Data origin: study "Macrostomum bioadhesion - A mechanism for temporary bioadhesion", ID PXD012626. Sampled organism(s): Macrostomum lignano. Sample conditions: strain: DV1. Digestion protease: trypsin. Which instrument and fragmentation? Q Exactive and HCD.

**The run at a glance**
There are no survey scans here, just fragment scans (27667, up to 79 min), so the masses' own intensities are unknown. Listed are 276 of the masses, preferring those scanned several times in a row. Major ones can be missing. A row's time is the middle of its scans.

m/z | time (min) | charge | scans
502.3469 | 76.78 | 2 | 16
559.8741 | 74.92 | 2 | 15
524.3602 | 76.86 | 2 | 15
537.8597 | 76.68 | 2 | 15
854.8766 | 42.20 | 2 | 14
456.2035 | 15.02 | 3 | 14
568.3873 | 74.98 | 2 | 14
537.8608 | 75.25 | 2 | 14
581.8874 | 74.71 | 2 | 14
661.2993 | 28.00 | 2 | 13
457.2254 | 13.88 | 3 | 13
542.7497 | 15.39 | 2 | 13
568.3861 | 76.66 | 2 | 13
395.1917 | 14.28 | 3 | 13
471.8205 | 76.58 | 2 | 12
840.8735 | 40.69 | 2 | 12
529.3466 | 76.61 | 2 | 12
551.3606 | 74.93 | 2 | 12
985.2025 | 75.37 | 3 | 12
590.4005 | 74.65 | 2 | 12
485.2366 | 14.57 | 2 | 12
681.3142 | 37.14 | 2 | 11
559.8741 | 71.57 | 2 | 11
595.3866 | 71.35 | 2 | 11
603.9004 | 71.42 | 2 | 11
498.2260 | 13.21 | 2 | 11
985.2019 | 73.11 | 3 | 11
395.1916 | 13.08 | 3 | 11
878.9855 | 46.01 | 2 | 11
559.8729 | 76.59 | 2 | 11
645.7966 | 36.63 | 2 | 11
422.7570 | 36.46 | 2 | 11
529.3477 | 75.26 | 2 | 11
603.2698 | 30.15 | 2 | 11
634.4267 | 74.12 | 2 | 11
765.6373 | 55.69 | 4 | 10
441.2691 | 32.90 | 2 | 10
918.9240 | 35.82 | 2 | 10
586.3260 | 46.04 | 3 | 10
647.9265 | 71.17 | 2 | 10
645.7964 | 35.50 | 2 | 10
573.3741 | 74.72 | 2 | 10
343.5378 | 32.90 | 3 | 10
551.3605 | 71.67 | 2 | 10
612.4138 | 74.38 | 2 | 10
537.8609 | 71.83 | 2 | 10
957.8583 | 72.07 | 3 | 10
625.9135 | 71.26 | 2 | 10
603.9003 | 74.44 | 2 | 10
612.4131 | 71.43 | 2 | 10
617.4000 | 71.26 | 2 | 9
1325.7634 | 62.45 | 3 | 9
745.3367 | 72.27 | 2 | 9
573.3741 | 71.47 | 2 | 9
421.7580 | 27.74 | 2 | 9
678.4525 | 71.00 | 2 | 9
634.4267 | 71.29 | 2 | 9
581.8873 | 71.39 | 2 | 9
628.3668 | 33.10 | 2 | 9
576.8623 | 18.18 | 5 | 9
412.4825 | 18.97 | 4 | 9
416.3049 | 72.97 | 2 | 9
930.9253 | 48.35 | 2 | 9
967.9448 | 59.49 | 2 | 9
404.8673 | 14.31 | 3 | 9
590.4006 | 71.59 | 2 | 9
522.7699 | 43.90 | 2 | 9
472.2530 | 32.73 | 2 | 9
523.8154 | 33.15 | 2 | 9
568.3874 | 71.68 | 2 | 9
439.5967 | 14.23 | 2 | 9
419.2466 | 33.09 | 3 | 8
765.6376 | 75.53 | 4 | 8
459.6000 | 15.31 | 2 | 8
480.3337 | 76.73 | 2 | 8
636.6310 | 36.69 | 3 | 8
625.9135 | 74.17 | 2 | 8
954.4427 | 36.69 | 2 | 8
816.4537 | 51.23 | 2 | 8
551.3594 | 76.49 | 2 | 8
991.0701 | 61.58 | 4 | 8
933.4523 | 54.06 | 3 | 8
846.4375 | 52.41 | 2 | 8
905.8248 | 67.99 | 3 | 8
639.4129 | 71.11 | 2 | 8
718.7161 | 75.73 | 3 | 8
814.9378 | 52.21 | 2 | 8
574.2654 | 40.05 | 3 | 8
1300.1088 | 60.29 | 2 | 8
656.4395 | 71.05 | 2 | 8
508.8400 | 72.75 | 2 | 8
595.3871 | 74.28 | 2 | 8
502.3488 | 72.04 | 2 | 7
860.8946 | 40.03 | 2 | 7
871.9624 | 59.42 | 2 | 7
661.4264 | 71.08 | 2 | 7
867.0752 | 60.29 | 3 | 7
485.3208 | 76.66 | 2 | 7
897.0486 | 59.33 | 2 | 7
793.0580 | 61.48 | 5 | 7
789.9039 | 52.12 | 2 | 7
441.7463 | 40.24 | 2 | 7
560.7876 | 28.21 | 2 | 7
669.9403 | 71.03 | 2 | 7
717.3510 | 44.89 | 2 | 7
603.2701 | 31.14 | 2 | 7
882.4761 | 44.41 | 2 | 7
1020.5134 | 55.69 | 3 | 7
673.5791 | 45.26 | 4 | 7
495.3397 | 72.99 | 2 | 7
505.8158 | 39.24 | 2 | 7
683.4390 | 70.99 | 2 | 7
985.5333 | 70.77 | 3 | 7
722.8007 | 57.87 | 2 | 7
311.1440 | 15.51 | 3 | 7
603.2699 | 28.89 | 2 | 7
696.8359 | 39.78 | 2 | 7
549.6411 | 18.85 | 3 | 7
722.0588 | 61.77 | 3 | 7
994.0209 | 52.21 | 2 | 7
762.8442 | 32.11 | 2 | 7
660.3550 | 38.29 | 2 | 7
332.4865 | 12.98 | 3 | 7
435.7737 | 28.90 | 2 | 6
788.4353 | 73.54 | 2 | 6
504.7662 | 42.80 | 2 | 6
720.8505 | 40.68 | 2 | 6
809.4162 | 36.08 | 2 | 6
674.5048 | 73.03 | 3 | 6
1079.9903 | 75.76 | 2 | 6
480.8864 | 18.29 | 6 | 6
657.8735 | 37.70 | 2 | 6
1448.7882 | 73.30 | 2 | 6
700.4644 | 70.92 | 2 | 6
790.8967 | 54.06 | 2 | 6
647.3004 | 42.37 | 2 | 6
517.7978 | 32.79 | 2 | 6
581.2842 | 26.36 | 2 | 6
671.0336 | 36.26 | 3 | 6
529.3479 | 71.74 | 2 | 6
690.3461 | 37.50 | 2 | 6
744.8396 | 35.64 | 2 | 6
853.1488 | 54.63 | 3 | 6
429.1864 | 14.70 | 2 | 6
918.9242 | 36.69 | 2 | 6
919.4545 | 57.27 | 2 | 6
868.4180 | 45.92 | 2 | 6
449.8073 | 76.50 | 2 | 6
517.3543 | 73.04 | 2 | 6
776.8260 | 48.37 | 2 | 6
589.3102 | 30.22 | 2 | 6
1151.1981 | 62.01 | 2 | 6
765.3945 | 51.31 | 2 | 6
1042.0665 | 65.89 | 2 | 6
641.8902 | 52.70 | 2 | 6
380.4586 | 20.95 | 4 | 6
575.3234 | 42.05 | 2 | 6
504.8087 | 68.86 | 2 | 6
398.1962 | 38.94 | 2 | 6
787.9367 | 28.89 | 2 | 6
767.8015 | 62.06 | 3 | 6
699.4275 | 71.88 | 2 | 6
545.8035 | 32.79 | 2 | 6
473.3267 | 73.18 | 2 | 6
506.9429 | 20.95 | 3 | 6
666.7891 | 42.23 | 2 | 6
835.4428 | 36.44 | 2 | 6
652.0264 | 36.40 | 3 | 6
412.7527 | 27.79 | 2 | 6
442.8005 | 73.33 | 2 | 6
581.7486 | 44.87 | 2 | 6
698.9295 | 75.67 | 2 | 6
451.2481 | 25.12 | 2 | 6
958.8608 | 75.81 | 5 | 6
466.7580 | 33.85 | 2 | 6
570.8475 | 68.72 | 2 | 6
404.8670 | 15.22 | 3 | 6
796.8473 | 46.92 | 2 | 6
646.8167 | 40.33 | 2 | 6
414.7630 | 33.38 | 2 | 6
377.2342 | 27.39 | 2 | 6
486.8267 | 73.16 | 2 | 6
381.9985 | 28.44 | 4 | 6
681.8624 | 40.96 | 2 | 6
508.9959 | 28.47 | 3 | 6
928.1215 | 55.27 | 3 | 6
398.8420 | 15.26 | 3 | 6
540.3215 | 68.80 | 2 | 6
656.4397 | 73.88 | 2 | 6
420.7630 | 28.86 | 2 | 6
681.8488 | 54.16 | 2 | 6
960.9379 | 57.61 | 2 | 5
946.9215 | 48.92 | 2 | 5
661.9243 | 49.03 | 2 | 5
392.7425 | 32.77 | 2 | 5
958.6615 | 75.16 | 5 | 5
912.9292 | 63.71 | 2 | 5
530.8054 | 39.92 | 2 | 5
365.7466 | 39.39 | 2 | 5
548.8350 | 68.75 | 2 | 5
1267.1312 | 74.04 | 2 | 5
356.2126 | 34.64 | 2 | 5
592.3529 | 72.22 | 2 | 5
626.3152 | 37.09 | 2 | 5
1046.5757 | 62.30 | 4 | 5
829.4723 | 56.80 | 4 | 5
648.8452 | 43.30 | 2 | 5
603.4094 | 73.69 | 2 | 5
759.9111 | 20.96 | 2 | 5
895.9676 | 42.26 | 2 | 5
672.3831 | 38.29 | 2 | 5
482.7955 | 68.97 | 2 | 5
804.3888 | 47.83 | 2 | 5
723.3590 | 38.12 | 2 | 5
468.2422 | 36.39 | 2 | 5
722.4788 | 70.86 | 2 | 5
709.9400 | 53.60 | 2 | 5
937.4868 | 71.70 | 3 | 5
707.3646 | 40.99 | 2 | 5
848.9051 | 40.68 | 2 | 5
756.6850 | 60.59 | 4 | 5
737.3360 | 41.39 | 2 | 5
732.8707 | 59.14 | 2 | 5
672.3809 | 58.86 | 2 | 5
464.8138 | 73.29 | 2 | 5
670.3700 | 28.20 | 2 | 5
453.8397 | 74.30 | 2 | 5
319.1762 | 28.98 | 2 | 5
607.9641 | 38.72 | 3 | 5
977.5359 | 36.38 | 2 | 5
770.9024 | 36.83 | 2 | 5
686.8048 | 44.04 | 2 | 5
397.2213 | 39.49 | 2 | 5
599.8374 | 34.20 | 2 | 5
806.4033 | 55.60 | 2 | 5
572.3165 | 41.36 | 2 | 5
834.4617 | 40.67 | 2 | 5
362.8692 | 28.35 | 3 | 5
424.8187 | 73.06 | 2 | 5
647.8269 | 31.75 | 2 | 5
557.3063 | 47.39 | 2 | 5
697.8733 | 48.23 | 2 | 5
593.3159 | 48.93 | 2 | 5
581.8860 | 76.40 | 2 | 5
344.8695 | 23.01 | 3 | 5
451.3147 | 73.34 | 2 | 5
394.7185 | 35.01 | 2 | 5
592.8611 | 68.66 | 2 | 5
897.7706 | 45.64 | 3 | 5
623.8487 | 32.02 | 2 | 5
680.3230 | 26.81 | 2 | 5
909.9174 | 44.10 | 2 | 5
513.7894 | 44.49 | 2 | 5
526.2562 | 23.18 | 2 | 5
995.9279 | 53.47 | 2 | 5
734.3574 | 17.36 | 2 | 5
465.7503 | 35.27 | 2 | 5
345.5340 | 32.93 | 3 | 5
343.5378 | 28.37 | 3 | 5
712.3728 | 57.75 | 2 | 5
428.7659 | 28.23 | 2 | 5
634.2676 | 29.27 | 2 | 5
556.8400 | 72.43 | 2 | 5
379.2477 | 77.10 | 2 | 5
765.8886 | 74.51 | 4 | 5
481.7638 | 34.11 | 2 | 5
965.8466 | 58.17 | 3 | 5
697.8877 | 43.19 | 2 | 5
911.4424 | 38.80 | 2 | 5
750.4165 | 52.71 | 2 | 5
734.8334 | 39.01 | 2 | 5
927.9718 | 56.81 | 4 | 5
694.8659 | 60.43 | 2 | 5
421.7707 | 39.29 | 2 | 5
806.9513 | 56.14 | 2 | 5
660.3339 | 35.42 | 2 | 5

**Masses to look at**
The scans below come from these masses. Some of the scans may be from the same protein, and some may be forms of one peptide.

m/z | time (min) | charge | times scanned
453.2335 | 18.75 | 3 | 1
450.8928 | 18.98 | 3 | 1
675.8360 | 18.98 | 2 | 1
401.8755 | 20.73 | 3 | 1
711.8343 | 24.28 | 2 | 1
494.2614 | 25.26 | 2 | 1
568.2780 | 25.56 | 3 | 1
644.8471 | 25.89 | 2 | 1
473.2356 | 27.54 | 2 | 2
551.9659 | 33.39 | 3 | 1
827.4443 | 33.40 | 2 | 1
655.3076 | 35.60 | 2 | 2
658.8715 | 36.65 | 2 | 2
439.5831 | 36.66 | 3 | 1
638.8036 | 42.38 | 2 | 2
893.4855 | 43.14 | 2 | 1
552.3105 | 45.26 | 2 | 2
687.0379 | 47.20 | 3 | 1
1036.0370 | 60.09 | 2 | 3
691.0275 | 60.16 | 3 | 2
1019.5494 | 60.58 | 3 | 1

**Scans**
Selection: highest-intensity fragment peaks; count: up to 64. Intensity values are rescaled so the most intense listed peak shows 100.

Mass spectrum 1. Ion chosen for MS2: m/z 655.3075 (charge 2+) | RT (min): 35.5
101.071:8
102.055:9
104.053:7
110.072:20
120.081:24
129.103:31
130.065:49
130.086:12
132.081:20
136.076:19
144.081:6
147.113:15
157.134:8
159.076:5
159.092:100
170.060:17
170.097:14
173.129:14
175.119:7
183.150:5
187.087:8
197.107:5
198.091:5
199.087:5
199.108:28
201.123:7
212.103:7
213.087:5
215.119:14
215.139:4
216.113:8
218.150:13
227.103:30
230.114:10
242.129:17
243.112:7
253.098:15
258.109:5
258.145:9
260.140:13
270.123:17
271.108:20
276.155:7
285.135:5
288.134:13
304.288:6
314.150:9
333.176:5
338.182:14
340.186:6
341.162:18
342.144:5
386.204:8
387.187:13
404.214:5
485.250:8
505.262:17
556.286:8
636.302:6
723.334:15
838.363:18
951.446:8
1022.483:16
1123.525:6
Best match: WTALDSMTQEK
Assignment confidence: 99%
Not ruled out: none found
From: SH3 domain-containing protein (BOX15_Mlig018154g1, A0A267GU25)
Ions assigned: 159.092: Imm-W; 129.103: y1-H2O; 341.162: b3-H2O; 838.363: y7; 270.123: b2-H2O; 505.262: y4; 1022.483: y9; 147.113: y1; 723.334: y6; 260.140: a2; 288.134: b2; 387.187: y3-NH3; 130.086: y1-NH3; 258.145: y2-H2O; 102.055: Imm-E; 951.446: y8; 101.071: Imm-Q; 386.204: y3-H2O; 104.053: Imm-M; 276.155: y2; 1123.525: y10; 636.302: y5; 404.214: y3

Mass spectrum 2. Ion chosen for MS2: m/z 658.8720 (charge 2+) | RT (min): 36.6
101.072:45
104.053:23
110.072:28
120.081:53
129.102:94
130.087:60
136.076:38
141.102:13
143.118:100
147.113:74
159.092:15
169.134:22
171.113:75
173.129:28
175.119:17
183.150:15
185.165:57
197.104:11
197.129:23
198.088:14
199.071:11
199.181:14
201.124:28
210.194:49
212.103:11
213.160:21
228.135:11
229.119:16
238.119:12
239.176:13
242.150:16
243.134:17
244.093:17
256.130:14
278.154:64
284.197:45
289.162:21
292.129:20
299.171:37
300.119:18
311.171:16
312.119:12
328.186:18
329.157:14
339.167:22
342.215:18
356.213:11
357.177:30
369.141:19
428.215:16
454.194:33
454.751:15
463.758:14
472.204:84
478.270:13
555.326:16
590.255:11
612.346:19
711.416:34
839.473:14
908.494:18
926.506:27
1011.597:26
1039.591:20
Best match: GRDLIGVQSLMK
Assignment confidence: 99%
Not ruled out: none found
From: SH3 domain-containing protein (BOX15_Mlig018154g1, A0A267GU25)
Ions assigned: 129.102: y1-H2O; 147.113: y1; 278.154: y2; 130.087: y1-NH3; 284.197: int(LIG); 101.072: Imm-Q; 711.416: b7; 926.506: b9; 1011.597: a10; 104.053: Imm-M; 1039.591: b10; 612.346: b6; 908.494: b9-H2O; 555.326: b5; 454.751: b9-H2O++; 839.473: b8; 329.157: b3; 463.758: b9++; 478.270: y4; 197.104: b2-NH3; 356.213: b7++

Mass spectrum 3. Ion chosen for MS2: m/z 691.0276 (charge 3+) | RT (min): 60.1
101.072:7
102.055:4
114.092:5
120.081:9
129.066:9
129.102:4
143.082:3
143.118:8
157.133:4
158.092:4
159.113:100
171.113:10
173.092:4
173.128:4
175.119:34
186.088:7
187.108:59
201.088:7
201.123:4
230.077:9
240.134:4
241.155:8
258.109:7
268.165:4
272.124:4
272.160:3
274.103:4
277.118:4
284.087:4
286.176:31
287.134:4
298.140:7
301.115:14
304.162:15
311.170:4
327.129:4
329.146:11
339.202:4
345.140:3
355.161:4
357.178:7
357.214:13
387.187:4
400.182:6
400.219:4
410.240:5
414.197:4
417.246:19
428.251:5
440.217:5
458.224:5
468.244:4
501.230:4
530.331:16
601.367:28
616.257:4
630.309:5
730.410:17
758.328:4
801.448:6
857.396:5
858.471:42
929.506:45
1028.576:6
Best match: SVVAADSLANDVAGAEALLER
Assignment confidence: 99%
Not ruled out: none found
From: SH3 domain-containing protein (BOX15_Mlig018154g1, A0A267GU25)
Ions assigned: 159.113: a2; 187.108: b2; 929.506: y9; 858.471: y8; 175.119: y1; 286.176: b3; 601.367: y5; 417.246: y3; 730.410: y6; 530.331: y4; 304.162: y2; 301.115: int(AND); 357.214: b4; 329.146: int(NDV); 171.113: int(VA); 230.077: int(ND); 129.066: int(AG); 143.118: int(VA-CO); 201.088: int(AE); 101.072: int(AG-CO); 186.088: int(AN); 357.178: int(VAAD); 258.109: int(AAD); 801.448: y7; 1028.576: y10; 400.182: int(ANDV); 428.251: b5; 410.240: b5-H2O; 630.309: b7; 287.134: y2-NH3; 201.123: int(SL); 387.187: int(ADSL); 158.092: y1-NH3; 274.103: int(ADS); 414.197: int(LAND); 173.128: int(SL-CO); 400.219: y3-NH3; 102.055: Imm-E; 339.202: b4-H2O; 268.165: b3-H2O; 272.124: int(AEA); 173.092: int(AE-CO); 143.082: int(AA); 345.140: int(AADS); 272.160: int(SLA)

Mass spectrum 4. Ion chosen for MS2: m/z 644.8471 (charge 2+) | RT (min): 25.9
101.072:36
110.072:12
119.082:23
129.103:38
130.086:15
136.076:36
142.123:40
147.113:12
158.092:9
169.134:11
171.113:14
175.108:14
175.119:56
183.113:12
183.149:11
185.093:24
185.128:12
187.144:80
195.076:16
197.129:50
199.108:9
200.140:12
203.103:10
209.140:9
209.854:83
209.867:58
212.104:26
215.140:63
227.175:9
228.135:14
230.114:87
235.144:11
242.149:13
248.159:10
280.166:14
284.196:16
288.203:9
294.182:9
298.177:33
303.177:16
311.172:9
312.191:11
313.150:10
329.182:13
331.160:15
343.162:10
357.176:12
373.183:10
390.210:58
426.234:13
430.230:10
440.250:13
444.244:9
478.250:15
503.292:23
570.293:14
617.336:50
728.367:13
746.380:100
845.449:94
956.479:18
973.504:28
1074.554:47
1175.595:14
Best match: ITTQVENLSQR
Assignment confidence: 99%
Not ruled out: none found
From: SH3 domain-containing protein (BOX15_Mlig018154g1, A0A267GU25)
Ions assigned: 746.380: y6; 845.449: y7; 230.114: int(TQ); 187.144: a2; 215.140: b2; 390.210: y3; 175.119: y1; 617.336: y5; 197.129: b2-H2O; 1074.554: y9; 101.072: Imm-Q; 298.177: b3-H2O; 973.504: y8; 212.104: int(TQ-H2O); 185.093: int(TT-H2O); 503.292: y4; 956.479: y8-NH3; 303.177: y2; 478.250: y8-H2O++; 331.160: int(TTQ); 1175.595: y10; 228.135: int(QV); 175.108: int(TT-CO); 329.182: int(TQV); 728.367: y6-H2O; 426.234: b4-H2O; 357.176: int(QVE); 200.140: int(QV-CO); 373.183: y3-NH3; 430.230: int(TTQV); 313.150: int(TTQ-H2O); 203.103: int(TT); 343.162: int(VEN); 158.092: y1-NH3; 444.244: b4; 311.172: int(TQV-H2O)

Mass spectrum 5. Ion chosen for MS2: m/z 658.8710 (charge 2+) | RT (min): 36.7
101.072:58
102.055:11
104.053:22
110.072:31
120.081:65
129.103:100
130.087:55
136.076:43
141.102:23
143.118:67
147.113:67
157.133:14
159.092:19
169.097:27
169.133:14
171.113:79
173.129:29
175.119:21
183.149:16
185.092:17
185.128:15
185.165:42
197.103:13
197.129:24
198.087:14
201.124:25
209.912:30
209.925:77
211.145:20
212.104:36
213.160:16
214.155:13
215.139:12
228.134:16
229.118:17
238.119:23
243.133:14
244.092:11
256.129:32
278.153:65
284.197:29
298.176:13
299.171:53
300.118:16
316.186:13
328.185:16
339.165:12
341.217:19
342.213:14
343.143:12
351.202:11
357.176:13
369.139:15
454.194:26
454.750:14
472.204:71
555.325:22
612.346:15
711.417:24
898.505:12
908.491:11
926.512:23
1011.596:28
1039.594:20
The same precursor as scan 2 and at about the same time. Shared peaks include that scan's b5, b6, b7, b9, b10, y1 and y2.
Best match: GRDLIGVQSLMK
Assignment confidence: 99%
Not ruled out: none found
From: SH3 domain-containing protein (BOX15_Mlig018154g1, A0A267GU25)
Ions assigned: 129.103: y1-H2O; 147.113: y1; 278.153: y2; 101.072: Imm-Q; 130.087: y1-NH3; 1011.596: a10; 711.417: b7; 926.512: b9; 555.325: b5; 104.053: Imm-M; 1039.594: b10; 612.346: b6; 454.750: b9-H2O++; 197.103: b2-NH3; 898.505: a9; 908.491: b9-H2O

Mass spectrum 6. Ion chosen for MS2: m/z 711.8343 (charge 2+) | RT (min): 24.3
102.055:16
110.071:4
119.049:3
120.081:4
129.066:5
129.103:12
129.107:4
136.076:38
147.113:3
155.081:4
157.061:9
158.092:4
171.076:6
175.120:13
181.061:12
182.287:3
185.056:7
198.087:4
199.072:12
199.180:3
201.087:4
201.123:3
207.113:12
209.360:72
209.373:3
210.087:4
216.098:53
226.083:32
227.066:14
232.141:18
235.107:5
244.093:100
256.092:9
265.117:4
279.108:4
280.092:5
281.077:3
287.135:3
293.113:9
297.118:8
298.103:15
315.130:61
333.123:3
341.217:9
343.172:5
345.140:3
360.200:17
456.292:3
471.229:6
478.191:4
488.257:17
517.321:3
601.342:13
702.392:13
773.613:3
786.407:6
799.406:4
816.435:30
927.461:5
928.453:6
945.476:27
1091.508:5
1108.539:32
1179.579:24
Best match: NEAYENTLQQGR
Assignment confidence: 99%
Not ruled out: none found
From: SH3 domain-containing protein (BOX15_Mlig018154g1, A0A267GU25)
Ions assigned: 244.093: b2; 315.130: b3; 216.098: a2; 136.076: Imm-Y; 1108.539: y9; 226.083: b2-H2O; 816.435: y7; 945.476: y8; 1179.579: y10; 232.141: y2; 488.257: y4; 360.200: y3; 102.055: Imm-E; 298.103: b3-NH3; 227.066: b2-NH3; 601.342: y5; 702.392: y6; 175.120: y1; 207.113: int(AY-CO); 293.113: int(YE); 297.118: b3-H2O; 471.229: y4-NH3; 928.453: y8-NH3; 235.107: int(AY); 1091.508: y9-NH3; 927.461: y8-H2O; 343.172: y3-NH3; 201.087: int(EA); 799.406: y7-NH3; 158.092: y1-NH3; 265.117: int(YE-CO); 478.191: b4; 345.140: int(ENT); 287.135: a3

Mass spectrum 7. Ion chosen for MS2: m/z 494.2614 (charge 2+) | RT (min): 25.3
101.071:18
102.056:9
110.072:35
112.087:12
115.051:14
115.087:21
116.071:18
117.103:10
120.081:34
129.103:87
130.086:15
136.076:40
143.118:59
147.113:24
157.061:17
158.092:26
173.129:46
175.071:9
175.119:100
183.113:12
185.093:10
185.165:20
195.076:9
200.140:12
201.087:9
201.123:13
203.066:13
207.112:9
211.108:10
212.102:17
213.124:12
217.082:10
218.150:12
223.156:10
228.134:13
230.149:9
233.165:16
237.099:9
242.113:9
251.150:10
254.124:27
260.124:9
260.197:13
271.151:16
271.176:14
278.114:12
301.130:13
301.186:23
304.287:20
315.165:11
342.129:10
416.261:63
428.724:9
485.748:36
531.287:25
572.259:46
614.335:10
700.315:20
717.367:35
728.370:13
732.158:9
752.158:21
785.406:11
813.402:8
Best match: NRWDQLR
Assignment confidence: 99%
Not ruled out: none found
From: SH3 domain-containing protein (BOX15_Mlig018154g1, A0A267GU25)
Ions assigned: 175.119: y1; 416.261: y3; 572.259: b4; 485.748: precursor-NH3++; 717.367: y5; 254.124: b2-NH3; 158.092: y1-NH3; 531.287: y4; 700.315: b5; 101.071: Imm-Q; 271.151: b2; 271.176: y2-NH3; 112.087: Imm-R-NH3; 785.406: a6; 428.724: y6-NH3++; 813.402: b6

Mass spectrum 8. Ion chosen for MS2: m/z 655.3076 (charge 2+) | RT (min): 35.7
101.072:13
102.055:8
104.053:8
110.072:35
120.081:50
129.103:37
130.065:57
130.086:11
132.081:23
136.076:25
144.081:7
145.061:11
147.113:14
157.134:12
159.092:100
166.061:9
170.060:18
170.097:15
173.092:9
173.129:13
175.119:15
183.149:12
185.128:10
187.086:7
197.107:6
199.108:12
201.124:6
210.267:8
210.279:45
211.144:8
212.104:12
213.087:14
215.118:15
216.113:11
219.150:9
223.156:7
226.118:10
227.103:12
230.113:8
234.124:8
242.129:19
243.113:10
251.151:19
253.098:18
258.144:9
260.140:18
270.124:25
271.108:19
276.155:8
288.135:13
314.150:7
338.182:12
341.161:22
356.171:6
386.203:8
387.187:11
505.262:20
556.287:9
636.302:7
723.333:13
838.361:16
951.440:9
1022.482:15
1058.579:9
Same precursor as scan 1 and at about the same time. Recurring here: that scan's y1, y2, y4, y5, y6, y7, y8 and y9.
Best match: WTALDSMTQEK
Assignment confidence: 99%
Not ruled out: none found
From: SH3 domain-containing protein (BOX15_Mlig018154g1, A0A267GU25)
Ions assigned: 159.092: Imm-W; 129.103: y1-H2O; 270.124: b2-H2O; 341.161: b3-H2O; 505.262: y4; 260.140: a2; 838.361: y7; 1022.482: y9; 147.113: y1; 288.135: b2; 101.072: Imm-Q; 723.333: y6; 387.187: y3-NH3; 130.086: y1-NH3; 951.440: y8; 258.144: y2-H2O; 386.203: y3-H2O; 276.155: y2; 104.053: Imm-M; 102.055: Imm-E; 636.302: y5

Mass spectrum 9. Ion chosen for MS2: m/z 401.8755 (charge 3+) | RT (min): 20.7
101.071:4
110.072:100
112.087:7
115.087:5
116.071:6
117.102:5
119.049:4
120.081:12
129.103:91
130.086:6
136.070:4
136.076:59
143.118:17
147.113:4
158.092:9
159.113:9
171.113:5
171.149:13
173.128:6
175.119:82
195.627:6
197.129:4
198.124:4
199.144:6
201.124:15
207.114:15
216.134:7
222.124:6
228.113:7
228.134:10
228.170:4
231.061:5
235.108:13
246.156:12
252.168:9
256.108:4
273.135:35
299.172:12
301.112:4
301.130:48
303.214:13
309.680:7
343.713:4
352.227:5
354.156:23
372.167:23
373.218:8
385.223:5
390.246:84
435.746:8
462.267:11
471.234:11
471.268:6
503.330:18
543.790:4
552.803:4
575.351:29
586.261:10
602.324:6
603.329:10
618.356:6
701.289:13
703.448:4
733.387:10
Best match: HYAVDDISKR
Assignment confidence: 99%
Not ruled out: none found
From: SH3 domain-containing protein (BOX15_Mlig018154g1, A0A267GU25)
Ions assigned: 110.072: Imm-H; 390.246: y3; 175.119: y1; 136.076: Imm-Y; 301.130: b2; 273.135: a2; 354.156: b3-H2O; 372.167: b3; 503.330: y4; 143.118: int(AV-CO); 201.124: int(IS); 207.114: int(YA-CO); 303.214: y2; 701.289: b6; 235.108: int(YA); 471.234: b4; 733.387: y6; 586.261: b5; 158.092: y1-NH3; 252.168: y4++; 373.218: y3-NH3; 216.134: int(SK); 112.087: Imm-R-NH3; 309.680: y5++; 618.356: y5; 195.627: y3++; 173.128: int(IS-CO); 171.113: int(AV); 231.061: int(DD); 198.124: int(SK-H2O)

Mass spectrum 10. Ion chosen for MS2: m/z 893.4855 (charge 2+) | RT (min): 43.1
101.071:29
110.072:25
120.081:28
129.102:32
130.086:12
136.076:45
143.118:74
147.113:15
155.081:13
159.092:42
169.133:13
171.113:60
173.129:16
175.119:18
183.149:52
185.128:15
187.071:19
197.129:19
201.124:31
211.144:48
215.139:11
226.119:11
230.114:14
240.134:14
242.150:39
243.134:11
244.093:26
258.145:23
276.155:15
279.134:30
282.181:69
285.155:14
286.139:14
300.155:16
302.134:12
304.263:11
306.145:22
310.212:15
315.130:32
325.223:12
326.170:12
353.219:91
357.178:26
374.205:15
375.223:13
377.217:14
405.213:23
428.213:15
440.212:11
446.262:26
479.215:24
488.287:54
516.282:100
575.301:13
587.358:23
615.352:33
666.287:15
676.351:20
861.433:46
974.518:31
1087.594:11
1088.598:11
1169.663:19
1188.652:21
Best match: AVADQLTLLGQTEAVEK
Assignment confidence: 99%
Not ruled out: none found
From: SH3 domain-containing protein (BOX15_Mlig018154g1, A0A267GU25)
Ions assigned: 143.118: a2; 171.113: b2; 861.433: y8; 242.150: b3; 129.102: y1-H2O; 315.130: int(ADQ); 974.518: y9; 101.071: Imm-Q; 357.178: b4; 446.262: y4; 258.145: y2-H2O; 1188.652: y11; 676.351: y6; 300.155: int(EAV); 147.113: y1; 276.155: y2; 428.213: int(ADQL); 286.139: int(VAD); 375.223: y3; 575.301: y5; 130.086: y1-NH3; 302.134: int(TEA); 1088.598: y10 13C; 1087.594: y10

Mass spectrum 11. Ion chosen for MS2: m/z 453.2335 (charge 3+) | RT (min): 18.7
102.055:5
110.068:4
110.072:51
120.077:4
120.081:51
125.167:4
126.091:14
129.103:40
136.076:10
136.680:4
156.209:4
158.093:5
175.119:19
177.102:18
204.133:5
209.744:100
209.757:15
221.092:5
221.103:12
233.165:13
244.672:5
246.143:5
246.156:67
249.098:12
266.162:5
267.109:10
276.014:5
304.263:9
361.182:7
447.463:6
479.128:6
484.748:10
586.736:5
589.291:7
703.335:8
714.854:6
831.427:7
Best match: IFEHKNEVDAR
Assignment confidence: 99%
Not ruled out: none found
From: SH3 domain-containing protein (BOX15_Mlig018154g1, A0A267GU25)
Ions assigned: 246.156: y2; 110.072: Imm-H; 120.081: Imm-F; 175.119: y1; 233.165: a2; 249.098: int(EH-H2O); 484.748: y8++; 267.109: int(EH); 703.335: y6; 361.182: y3; 589.291: y5; 831.427: y7; 158.093: y1-NH3; 102.055: Imm-E; 266.162: int(HK)

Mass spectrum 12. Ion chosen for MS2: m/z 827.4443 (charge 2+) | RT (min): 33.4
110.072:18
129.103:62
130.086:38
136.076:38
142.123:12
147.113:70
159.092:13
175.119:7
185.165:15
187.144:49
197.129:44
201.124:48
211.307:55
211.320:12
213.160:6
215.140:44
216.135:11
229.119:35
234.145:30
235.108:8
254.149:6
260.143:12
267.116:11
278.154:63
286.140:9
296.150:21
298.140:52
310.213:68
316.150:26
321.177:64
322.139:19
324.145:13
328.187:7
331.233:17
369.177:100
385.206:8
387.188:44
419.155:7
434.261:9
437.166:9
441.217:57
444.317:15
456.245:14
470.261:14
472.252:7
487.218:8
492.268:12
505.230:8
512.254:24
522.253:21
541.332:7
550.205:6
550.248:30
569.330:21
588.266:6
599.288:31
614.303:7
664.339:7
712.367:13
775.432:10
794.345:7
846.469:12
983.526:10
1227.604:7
Best match: ITLVDEHANNLISSK
Assignment confidence: 99%
Not ruled out: none found
From: SH3 domain-containing protein (BOX15_Mlig018154g1, A0A267GU25)
Ions assigned: 147.113: y1; 310.213: b3-H2O; 321.177: y3; 129.103: y1-H2O; 187.144: a2; 215.140: b2; 197.129: b2-H2O; 130.086: y1-NH3; 234.145: y2; 110.072: Imm-H; 846.469: y8; 492.268: y9++; 216.135: y2-H2O; 983.526: y9; 775.432: y7; 434.261: y4; 614.303: y11++; 328.187: int(LVD); 1227.604: y11

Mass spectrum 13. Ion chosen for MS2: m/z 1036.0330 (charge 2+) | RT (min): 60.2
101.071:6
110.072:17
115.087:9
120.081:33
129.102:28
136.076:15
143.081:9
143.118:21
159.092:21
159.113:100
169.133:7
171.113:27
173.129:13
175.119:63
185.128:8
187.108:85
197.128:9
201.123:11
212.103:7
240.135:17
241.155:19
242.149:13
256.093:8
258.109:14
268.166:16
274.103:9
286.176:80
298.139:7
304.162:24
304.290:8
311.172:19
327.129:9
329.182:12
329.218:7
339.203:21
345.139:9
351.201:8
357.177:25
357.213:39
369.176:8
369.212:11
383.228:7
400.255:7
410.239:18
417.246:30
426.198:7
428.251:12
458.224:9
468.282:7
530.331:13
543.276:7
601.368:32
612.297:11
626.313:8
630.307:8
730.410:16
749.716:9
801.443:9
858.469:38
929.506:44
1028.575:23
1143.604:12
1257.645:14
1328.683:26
The same neutral mass as scan 3, in a different charge state and at about the same time. The peaks in common include scan 3's y3, y4, y5, y6, y7, y8, y9 and y10.
Best match: SVVAADSLANDVAGAEALLER
Assignment confidence: 99%
Not ruled out: none found
From: SH3 domain-containing protein (BOX15_Mlig018154g1, A0A267GU25)
Ions assigned: 159.113: a2; 187.108: b2; 286.176: b3; 175.119: y1; 929.506: y9; 357.213: b4; 858.469: y8; 601.368: y5; 417.246: y3; 171.113: int(VA); 1328.683: y13; 357.177: int(VAAD); 304.162: y2; 1028.575: y10; 143.118: int(VA-CO); 339.203: b4-H2O; 410.239: b5-H2O; 268.166: b3-H2O; 730.410: y6; 1257.645: y12; 258.109: int(AAD); 530.331: y4; 242.149: int(VAA); 173.129: int(SL-CO); 1143.604: y11; 428.251: b5; 201.123: int(SL); 612.297: b7-H2O; 345.139: int(AADS); 274.103: int(ADS); 801.443: y7; 115.087: int(AA-CO); 143.081: int(AA); 630.307: b7; 256.093: int(ADS-H2O); 185.128: int(LA); 329.218: a4; 543.276: b6; 400.255: a5

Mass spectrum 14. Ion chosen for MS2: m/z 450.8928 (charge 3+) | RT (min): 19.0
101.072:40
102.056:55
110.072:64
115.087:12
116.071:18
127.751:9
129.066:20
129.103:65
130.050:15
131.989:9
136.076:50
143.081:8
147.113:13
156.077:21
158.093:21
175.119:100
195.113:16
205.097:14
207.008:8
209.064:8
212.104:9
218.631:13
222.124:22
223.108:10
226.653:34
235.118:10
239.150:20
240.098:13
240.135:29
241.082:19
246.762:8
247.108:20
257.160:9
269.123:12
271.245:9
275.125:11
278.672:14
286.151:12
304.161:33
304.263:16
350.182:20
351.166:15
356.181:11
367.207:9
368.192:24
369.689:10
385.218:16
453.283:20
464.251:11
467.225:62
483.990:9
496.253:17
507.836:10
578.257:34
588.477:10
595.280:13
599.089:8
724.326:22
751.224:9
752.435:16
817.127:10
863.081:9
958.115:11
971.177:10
Best match: QKQIEEQYER
Assignment confidence: 99%
Not ruled out: none found
From: SH3 domain-containing protein (BOX15_Mlig018154g1, A0A267GU25)
Ions assigned: 175.119: y1; 467.225: y3; 102.056: Imm-E; 136.076: Imm-Y; 101.072: a1; 578.257: y4-NH3; 304.161: y2; 240.135: b2-NH3; 368.192: b3-NH3; 724.326: y5; 158.093: y1-NH3; 239.150: b2-H2O; 385.218: b3; 595.280: y4; 286.151: y2-H2O; 369.689: b6-H2O++; 257.160: b2; 367.207: b3-H2O

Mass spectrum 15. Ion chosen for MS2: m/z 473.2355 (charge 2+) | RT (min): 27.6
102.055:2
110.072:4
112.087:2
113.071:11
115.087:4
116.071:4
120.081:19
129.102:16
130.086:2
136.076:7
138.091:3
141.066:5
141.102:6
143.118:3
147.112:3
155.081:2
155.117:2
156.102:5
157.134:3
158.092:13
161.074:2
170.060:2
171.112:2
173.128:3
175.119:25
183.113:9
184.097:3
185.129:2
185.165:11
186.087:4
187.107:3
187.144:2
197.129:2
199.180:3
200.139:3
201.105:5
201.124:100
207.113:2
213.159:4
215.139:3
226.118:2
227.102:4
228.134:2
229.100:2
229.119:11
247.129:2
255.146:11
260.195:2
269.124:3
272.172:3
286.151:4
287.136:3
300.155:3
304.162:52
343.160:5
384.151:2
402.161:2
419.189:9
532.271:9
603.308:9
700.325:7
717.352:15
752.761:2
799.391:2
Best match: DLNALDER
Assignment confidence: 99%
Not ruled out: none found
From: SH3 domain-containing protein (BOX15_Mlig018154g1, A0A267GU25)
Ions assigned: 201.124: a2; 304.162: y2; 175.119: y1; 717.352: y6; 158.092: y1-NH3; 229.119: b2; 419.189: y3; 603.308: y5; 532.271: y4; 700.325: y6-NH3; 343.160: b3; 186.087: int(NA); 286.151: y2-H2O; 157.134: int(AL-CO); 200.139: int(LN-CO); 300.155: int(ALD); 287.136: y2-NH3; 402.161: y3-NH3; 112.087: Imm-R-NH3; 228.134: int(LN); 102.055: Imm-E; 185.129: int(AL)

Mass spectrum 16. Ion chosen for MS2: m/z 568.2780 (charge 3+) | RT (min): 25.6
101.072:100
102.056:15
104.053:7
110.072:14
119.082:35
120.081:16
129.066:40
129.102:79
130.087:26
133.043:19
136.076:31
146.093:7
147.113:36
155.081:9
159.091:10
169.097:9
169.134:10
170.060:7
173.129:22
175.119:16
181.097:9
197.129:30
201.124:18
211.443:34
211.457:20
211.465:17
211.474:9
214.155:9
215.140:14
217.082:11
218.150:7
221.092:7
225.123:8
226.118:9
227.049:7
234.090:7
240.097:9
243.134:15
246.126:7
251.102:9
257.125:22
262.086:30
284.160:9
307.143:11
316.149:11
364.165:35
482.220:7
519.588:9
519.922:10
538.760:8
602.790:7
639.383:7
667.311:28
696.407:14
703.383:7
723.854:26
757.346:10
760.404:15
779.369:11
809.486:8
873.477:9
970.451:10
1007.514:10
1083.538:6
Best match: GAQIEQLREQADGC(+57.02)K
Assignment confidence: 99%
Not ruled out: none found
From: SH3 domain-containing protein (BOX15_Mlig018154g1, A0A267GU25)
Ions assigned: 101.072: a2; 129.102: y1-H2O; 129.066: b2; 147.113: y1; 364.165: y3; 667.311: y11++; 130.087: y1-NH3; 723.854: y12++; 257.125: b3; 133.043: Imm-C(cam); 102.056: Imm-E; 779.369: y13-NH3++; 307.143: y2; 240.097: y4++; 538.760: y9++; 602.790: y10++; 482.220: y8++

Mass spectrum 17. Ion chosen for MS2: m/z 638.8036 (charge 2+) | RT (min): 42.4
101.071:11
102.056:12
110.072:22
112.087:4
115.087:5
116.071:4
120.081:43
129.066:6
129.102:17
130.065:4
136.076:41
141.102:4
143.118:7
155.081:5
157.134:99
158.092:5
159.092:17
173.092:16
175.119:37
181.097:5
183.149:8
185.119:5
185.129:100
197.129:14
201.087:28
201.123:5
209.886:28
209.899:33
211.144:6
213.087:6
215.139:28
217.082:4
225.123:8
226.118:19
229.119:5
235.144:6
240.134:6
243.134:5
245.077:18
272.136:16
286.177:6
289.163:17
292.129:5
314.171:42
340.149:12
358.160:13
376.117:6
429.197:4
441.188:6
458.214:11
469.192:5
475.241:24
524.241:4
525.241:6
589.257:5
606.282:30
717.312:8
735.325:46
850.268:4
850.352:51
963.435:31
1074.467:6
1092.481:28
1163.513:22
Best match: IAELDEMWNR
Assignment confidence: 99%
Not ruled out: none found
From: SH3 domain-containing protein (BOX15_Mlig018154g1, A0A267GU25)
Ions assigned: 185.129: b2; 157.134: a2; 850.352: y6; 735.325: y5; 314.171: b3; 175.119: y1; 963.435: y7; 606.282: y4; 1092.481: y8; 201.087: int(AE); 215.139: int(EL-CO); 475.241: y3; 1163.513: y9; 245.077: int(DE); 159.092: Imm-W; 289.163: y2; 173.092: int(AE-CO); 272.136: y2-NH3; 358.160: int(ELD); 102.056: Imm-E; 340.149: int(ELD-H2O); 458.214: y3-NH3; 717.312: y5-H2O; 225.123: int(EL-H2O); 376.117: int(DEM); 1074.467: y8-H2O; 286.177: a3; 229.119: int(LD); 243.134: int(EL); 201.123: int(LD-CO); 589.257: y4-NH3; 158.092: y1-NH3; 217.082: int(DE-CO); 429.197: int(AELD); 112.087: Imm-R-NH3

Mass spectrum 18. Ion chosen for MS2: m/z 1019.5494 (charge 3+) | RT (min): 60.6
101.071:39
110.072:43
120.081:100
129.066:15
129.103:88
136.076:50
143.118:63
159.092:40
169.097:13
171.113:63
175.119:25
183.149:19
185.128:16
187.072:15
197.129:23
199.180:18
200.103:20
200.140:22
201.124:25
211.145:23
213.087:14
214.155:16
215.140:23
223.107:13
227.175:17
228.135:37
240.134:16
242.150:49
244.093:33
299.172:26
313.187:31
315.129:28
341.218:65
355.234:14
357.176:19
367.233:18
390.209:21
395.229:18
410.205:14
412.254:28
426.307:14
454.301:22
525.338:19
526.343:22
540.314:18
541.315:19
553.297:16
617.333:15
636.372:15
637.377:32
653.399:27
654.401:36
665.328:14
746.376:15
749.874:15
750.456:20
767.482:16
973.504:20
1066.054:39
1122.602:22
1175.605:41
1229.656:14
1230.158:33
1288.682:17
Best match: AVADQLTLLGQTEAVEKITTQVENLSQR picked at isotope +1
Assignment confidence: 90%
Not ruled out: none found
From: SH3 domain-containing protein (BOX15_Mlig018154g1, A0A267GU25)
Ions assigned: 171.113: b2; 143.118: a2; 242.150: b3; 1175.605: y10; 101.071: Imm-Q; 1066.054: y19++; 1230.158: y22++ 13C; 315.129: int(ADQ); 412.254: int(LLGQ); 299.172: int(LGQ); 175.119: y1; 1122.602: y20++; 390.209: y3; 973.504: y8; 357.176: b4; 1288.682: y11; 214.155: a3; 746.376: y6; 617.333: y5; 1229.656: y22++

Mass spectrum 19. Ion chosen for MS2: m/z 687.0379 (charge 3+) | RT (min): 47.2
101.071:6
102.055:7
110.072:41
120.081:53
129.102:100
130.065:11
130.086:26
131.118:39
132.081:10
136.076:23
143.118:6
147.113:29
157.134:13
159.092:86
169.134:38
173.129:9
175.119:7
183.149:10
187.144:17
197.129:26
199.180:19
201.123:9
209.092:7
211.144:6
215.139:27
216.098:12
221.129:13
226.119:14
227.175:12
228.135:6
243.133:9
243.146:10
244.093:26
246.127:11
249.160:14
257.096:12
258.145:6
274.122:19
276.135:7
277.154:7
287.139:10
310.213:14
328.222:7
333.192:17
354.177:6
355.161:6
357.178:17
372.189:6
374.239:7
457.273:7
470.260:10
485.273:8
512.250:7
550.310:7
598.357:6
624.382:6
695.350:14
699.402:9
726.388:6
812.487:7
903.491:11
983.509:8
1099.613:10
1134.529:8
Best match: KNEILTLISTNHSQFWK
Assignment confidence: 99%
Not ruled out: none found
From: SH3 domain-containing protein (BOX15_Mlig018154g1, A0A267GU25)
Ions assigned: 129.102: y1-H2O; 159.092: Imm-W; 120.081: Imm-F; 110.072: Imm-H; 147.113: y1; 130.086: y1-NH3; 333.192: y2; 357.178: int(NEI); 695.350: y5; 226.119: b2-NH3; 310.213: int(ILT-H2O); 470.260: int(NEIL); 243.146: b2; 699.402: b6; 485.273: b4; 1134.529: y9; 812.487: b7; 102.055: Imm-E; 328.222: int(ILT); 598.357: b5; 355.161: b3-NH3; 101.071: Imm-Q; 354.177: b3-H2O; 372.189: b3; 726.388: b13++

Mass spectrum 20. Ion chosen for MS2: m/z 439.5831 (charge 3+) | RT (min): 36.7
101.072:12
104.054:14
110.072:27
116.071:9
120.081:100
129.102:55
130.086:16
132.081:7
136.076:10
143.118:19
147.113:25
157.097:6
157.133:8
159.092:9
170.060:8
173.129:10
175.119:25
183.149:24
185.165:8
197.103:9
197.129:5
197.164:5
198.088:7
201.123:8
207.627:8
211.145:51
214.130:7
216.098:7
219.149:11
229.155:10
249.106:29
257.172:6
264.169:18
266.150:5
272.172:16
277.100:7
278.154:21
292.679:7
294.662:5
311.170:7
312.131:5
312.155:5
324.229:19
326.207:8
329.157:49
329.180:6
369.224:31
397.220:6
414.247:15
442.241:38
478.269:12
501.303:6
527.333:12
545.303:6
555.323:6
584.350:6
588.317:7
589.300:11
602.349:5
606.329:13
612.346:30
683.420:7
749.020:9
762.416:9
Same neutral mass as scan 5, in a different charge state and at about the same time. The peaks in common include that scan's b5, b6, y1 and y2.
Best match: GRDLIGVQSLMK
Assignment confidence: 99%
Not ruled out: none found
From: SH3 domain-containing protein (BOX15_Mlig018154g1, A0A267GU25)
Ions assigned: 129.102: y1-H2O; 329.157: b3; 442.241: b4; 612.346: b6; 147.113: y1; 278.154: y2; 130.086: y1-NH3; 414.247: a4; 104.054: Imm-M; 606.329: y5; 101.072: Imm-Q; 478.269: y4; 527.333: a5; 589.300: y5-NH3; 762.416: y7; 197.103: b2-NH3; 588.317: y5-H2O; 311.170: int(QSL-H2O); 214.130: b2; 584.350: a6; 329.180: int(QSL); 555.323: b5; 294.662: y5-H2O++; 312.131: b3-NH3

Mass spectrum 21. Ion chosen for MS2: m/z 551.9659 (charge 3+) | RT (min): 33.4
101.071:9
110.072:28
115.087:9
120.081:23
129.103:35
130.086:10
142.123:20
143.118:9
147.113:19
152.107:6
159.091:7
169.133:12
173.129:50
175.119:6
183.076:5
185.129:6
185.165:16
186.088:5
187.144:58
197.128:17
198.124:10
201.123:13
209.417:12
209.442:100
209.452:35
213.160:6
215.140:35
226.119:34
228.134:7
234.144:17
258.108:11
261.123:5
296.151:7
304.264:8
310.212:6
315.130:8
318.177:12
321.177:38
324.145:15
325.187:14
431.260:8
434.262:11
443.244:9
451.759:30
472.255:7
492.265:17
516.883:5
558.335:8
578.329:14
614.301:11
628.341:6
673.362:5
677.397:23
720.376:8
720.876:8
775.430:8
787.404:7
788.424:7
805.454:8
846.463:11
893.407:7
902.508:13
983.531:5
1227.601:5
Same neutral mass as scan 12, in a different charge state and at about the same time. Shared peaks include scan 12's y3, y4, y7, y8, y9, y9++, y11 and y11++.
Best match: ITLVDEHANNLISSK
Assignment confidence: 99%
Not ruled out: none found
From: SH3 domain-containing protein (BOX15_Mlig018154g1, A0A267GU25)
Ions assigned: 187.144: a2; 321.177: y3; 129.103: y1-H2O; 215.140: b2; 110.072: Imm-H; 147.113: y1; 492.265: y9++; 234.144: y2; 197.128: b2-H2O; 846.463: y8; 614.301: y11++; 434.262: y4; 130.086: y1-NH3; 720.876: y13++ 13C; 775.430: y7; 720.376: y13++; 310.212: b3-H2O; 983.531: y9; 1227.601: y11
Likely also present: TVPQVFINGK (2+, m/z 551.82): 201.123: b2; 318.177: y3; 431.260: y4; 578.329: y5; 677.397: y6; 805.454: y7; 902.508: y8

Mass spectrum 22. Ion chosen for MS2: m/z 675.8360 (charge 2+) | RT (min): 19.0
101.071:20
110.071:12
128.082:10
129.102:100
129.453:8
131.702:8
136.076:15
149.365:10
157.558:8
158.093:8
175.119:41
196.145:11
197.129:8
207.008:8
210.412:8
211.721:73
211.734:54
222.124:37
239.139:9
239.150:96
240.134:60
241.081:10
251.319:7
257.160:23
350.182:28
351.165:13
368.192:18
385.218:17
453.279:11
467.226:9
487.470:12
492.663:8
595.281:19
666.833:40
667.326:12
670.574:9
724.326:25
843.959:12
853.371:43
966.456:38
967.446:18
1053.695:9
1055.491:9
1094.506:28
Same neutral mass as scan 14, in a different charge state and at about the same time. Recurring here: that scan's b2, b3, y1, y3, y4 and y5.
Best match: QKQIEEQYER
Assignment confidence: 99%
Not ruled out: none found
From: SH3 domain-containing protein (BOX15_Mlig018154g1, A0A267GU25)
Ions assigned: 239.150: b2-H2O; 240.134: b2-NH3; 853.371: y6; 175.119: y1; 666.833: precursor-H2O++; 966.456: y7; 1094.506: y8; 724.326: y5; 257.160: b2; 101.071: a1; 595.281: y4; 368.192: b3-NH3; 385.218: b3; 136.076: Imm-Y; 667.326: precursor-NH3++; 467.226: y3; 158.093: y1-NH3

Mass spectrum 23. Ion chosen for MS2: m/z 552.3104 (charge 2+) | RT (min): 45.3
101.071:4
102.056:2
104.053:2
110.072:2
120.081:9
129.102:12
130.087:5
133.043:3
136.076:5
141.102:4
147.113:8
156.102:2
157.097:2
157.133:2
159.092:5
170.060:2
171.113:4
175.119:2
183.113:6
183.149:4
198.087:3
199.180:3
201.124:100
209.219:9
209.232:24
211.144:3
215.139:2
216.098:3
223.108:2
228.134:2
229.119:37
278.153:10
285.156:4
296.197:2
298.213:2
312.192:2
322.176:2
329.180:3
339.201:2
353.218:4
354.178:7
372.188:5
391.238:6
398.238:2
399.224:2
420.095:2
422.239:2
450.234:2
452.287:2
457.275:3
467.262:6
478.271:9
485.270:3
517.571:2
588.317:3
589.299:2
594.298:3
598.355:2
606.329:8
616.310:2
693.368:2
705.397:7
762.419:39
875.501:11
Against scan 5, the neutral mass is about 213.12 Da lighter. Shared peaks include scan 5's y1 and y2. Shifted by that mass: scan 5's b6 to 399.224 (b4 here).
Best match: DLIGVQSLMK
Assignment confidence: 99%
Not ruled out: none found
From: SH3 domain-containing protein (BOX15_Mlig018154g1, A0A267GU25)
Ions assigned: 201.124: a2; 762.419: y7; 229.119: b2; 129.102: y1-H2O; 875.501: y8; 278.153: y2; 478.271: y4; 147.113: y1; 606.329: y5; 705.397: y6; 391.238: y3; 372.188: int(GVQS); 130.087: y1-NH3; 171.113: int(IG); 101.071: Imm-Q; 285.156: int(GVQ); 216.098: int(QS); 588.317: y5-H2O; 198.087: int(QS-H2O); 329.180: int(QSL); 589.299: y5-NH3; 228.134: int(VQ); 157.097: int(GV); 398.238: int(IGVQ); 104.053: Imm-M; 399.224: b4

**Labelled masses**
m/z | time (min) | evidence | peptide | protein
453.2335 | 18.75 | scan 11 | IFEHKNEVDAR | SH3 domain-containing protein (A0A267GU25)
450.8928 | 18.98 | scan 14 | QKQIEEQYER | SH3 domain-containing protein (A0A267GU25)
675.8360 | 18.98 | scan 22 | QKQIEEQYER | SH3 domain-containing protein (A0A267GU25)
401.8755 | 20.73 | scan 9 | HYAVDDISKR | SH3 domain-containing protein (A0A267GU25)
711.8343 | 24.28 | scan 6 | NEAYENTLQQGR | SH3 domain-containing protein (A0A267GU25)
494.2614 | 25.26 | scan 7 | NRWDQLR | SH3 domain-containing protein (A0A267GU25)
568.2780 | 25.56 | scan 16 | GAQIEQLREQADGC(+57.02)K | SH3 domain-containing protein (A0A267GU25)
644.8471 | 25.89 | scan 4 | ITTQVENLSQR | SH3 domain-containing protein (A0A267GU25)
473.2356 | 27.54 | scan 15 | DLNALDER | SH3 domain-containing protein (A0A267GU25)
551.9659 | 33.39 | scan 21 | ITLVDEHANNLISSK | SH3 domain-containing protein (A0A267GU25)
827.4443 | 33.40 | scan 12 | ITLVDEHANNLISSK | SH3 domain-containing protein (A0A267GU25)
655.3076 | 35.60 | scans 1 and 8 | WTALDSMTQEK | SH3 domain-containing protein (A0A267GU25)
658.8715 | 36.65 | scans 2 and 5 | GRDLIGVQSLMK | SH3 domain-containing protein (A0A267GU25)
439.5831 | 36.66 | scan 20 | GRDLIGVQSLMK | SH3 domain-containing protein (A0A267GU25)
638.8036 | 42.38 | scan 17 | IAELDEMWNR | SH3 domain-containing protein (A0A267GU25)
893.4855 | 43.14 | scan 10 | AVADQLTLLGQTEAVEK | SH3 domain-containing protein (A0A267GU25)
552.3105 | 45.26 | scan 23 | DLIGVQSLMK | SH3 domain-containing protein (A0A267GU25)
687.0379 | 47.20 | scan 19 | KNEILTLISTNHSQFWK | SH3 domain-containing protein (A0A267GU25)
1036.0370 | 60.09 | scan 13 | SVVAADSLANDVAGAEALLER | SH3 domain-containing protein (A0A267GU25)
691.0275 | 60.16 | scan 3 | SVVAADSLANDVAGAEALLER | SH3 domain-containing protein (A0A267GU25)
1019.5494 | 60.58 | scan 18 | AVADQLTLLGQTEAVEKITTQVENLSQR picked at isotope +1 | SH3 domain-containing protein (A0A267GU25)

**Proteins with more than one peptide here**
- Scans 1, 2, 3, 4, 5, 6, 7, 8, 9, 10, 11, 12, 13, 14, 15, 16, 17, 18, 19, 20, 21, 22 and 23: 17 peptides of SH3 domain-containing protein (BOX15_Mlig018154g1, A0A267GU25). These scans cover residues 389-432, 530-554, 660-669, 809-820, 866-872, 939-953, 991-1007, 1046-1055, 1132-1170 and 1226-1233 of its 2416 residues.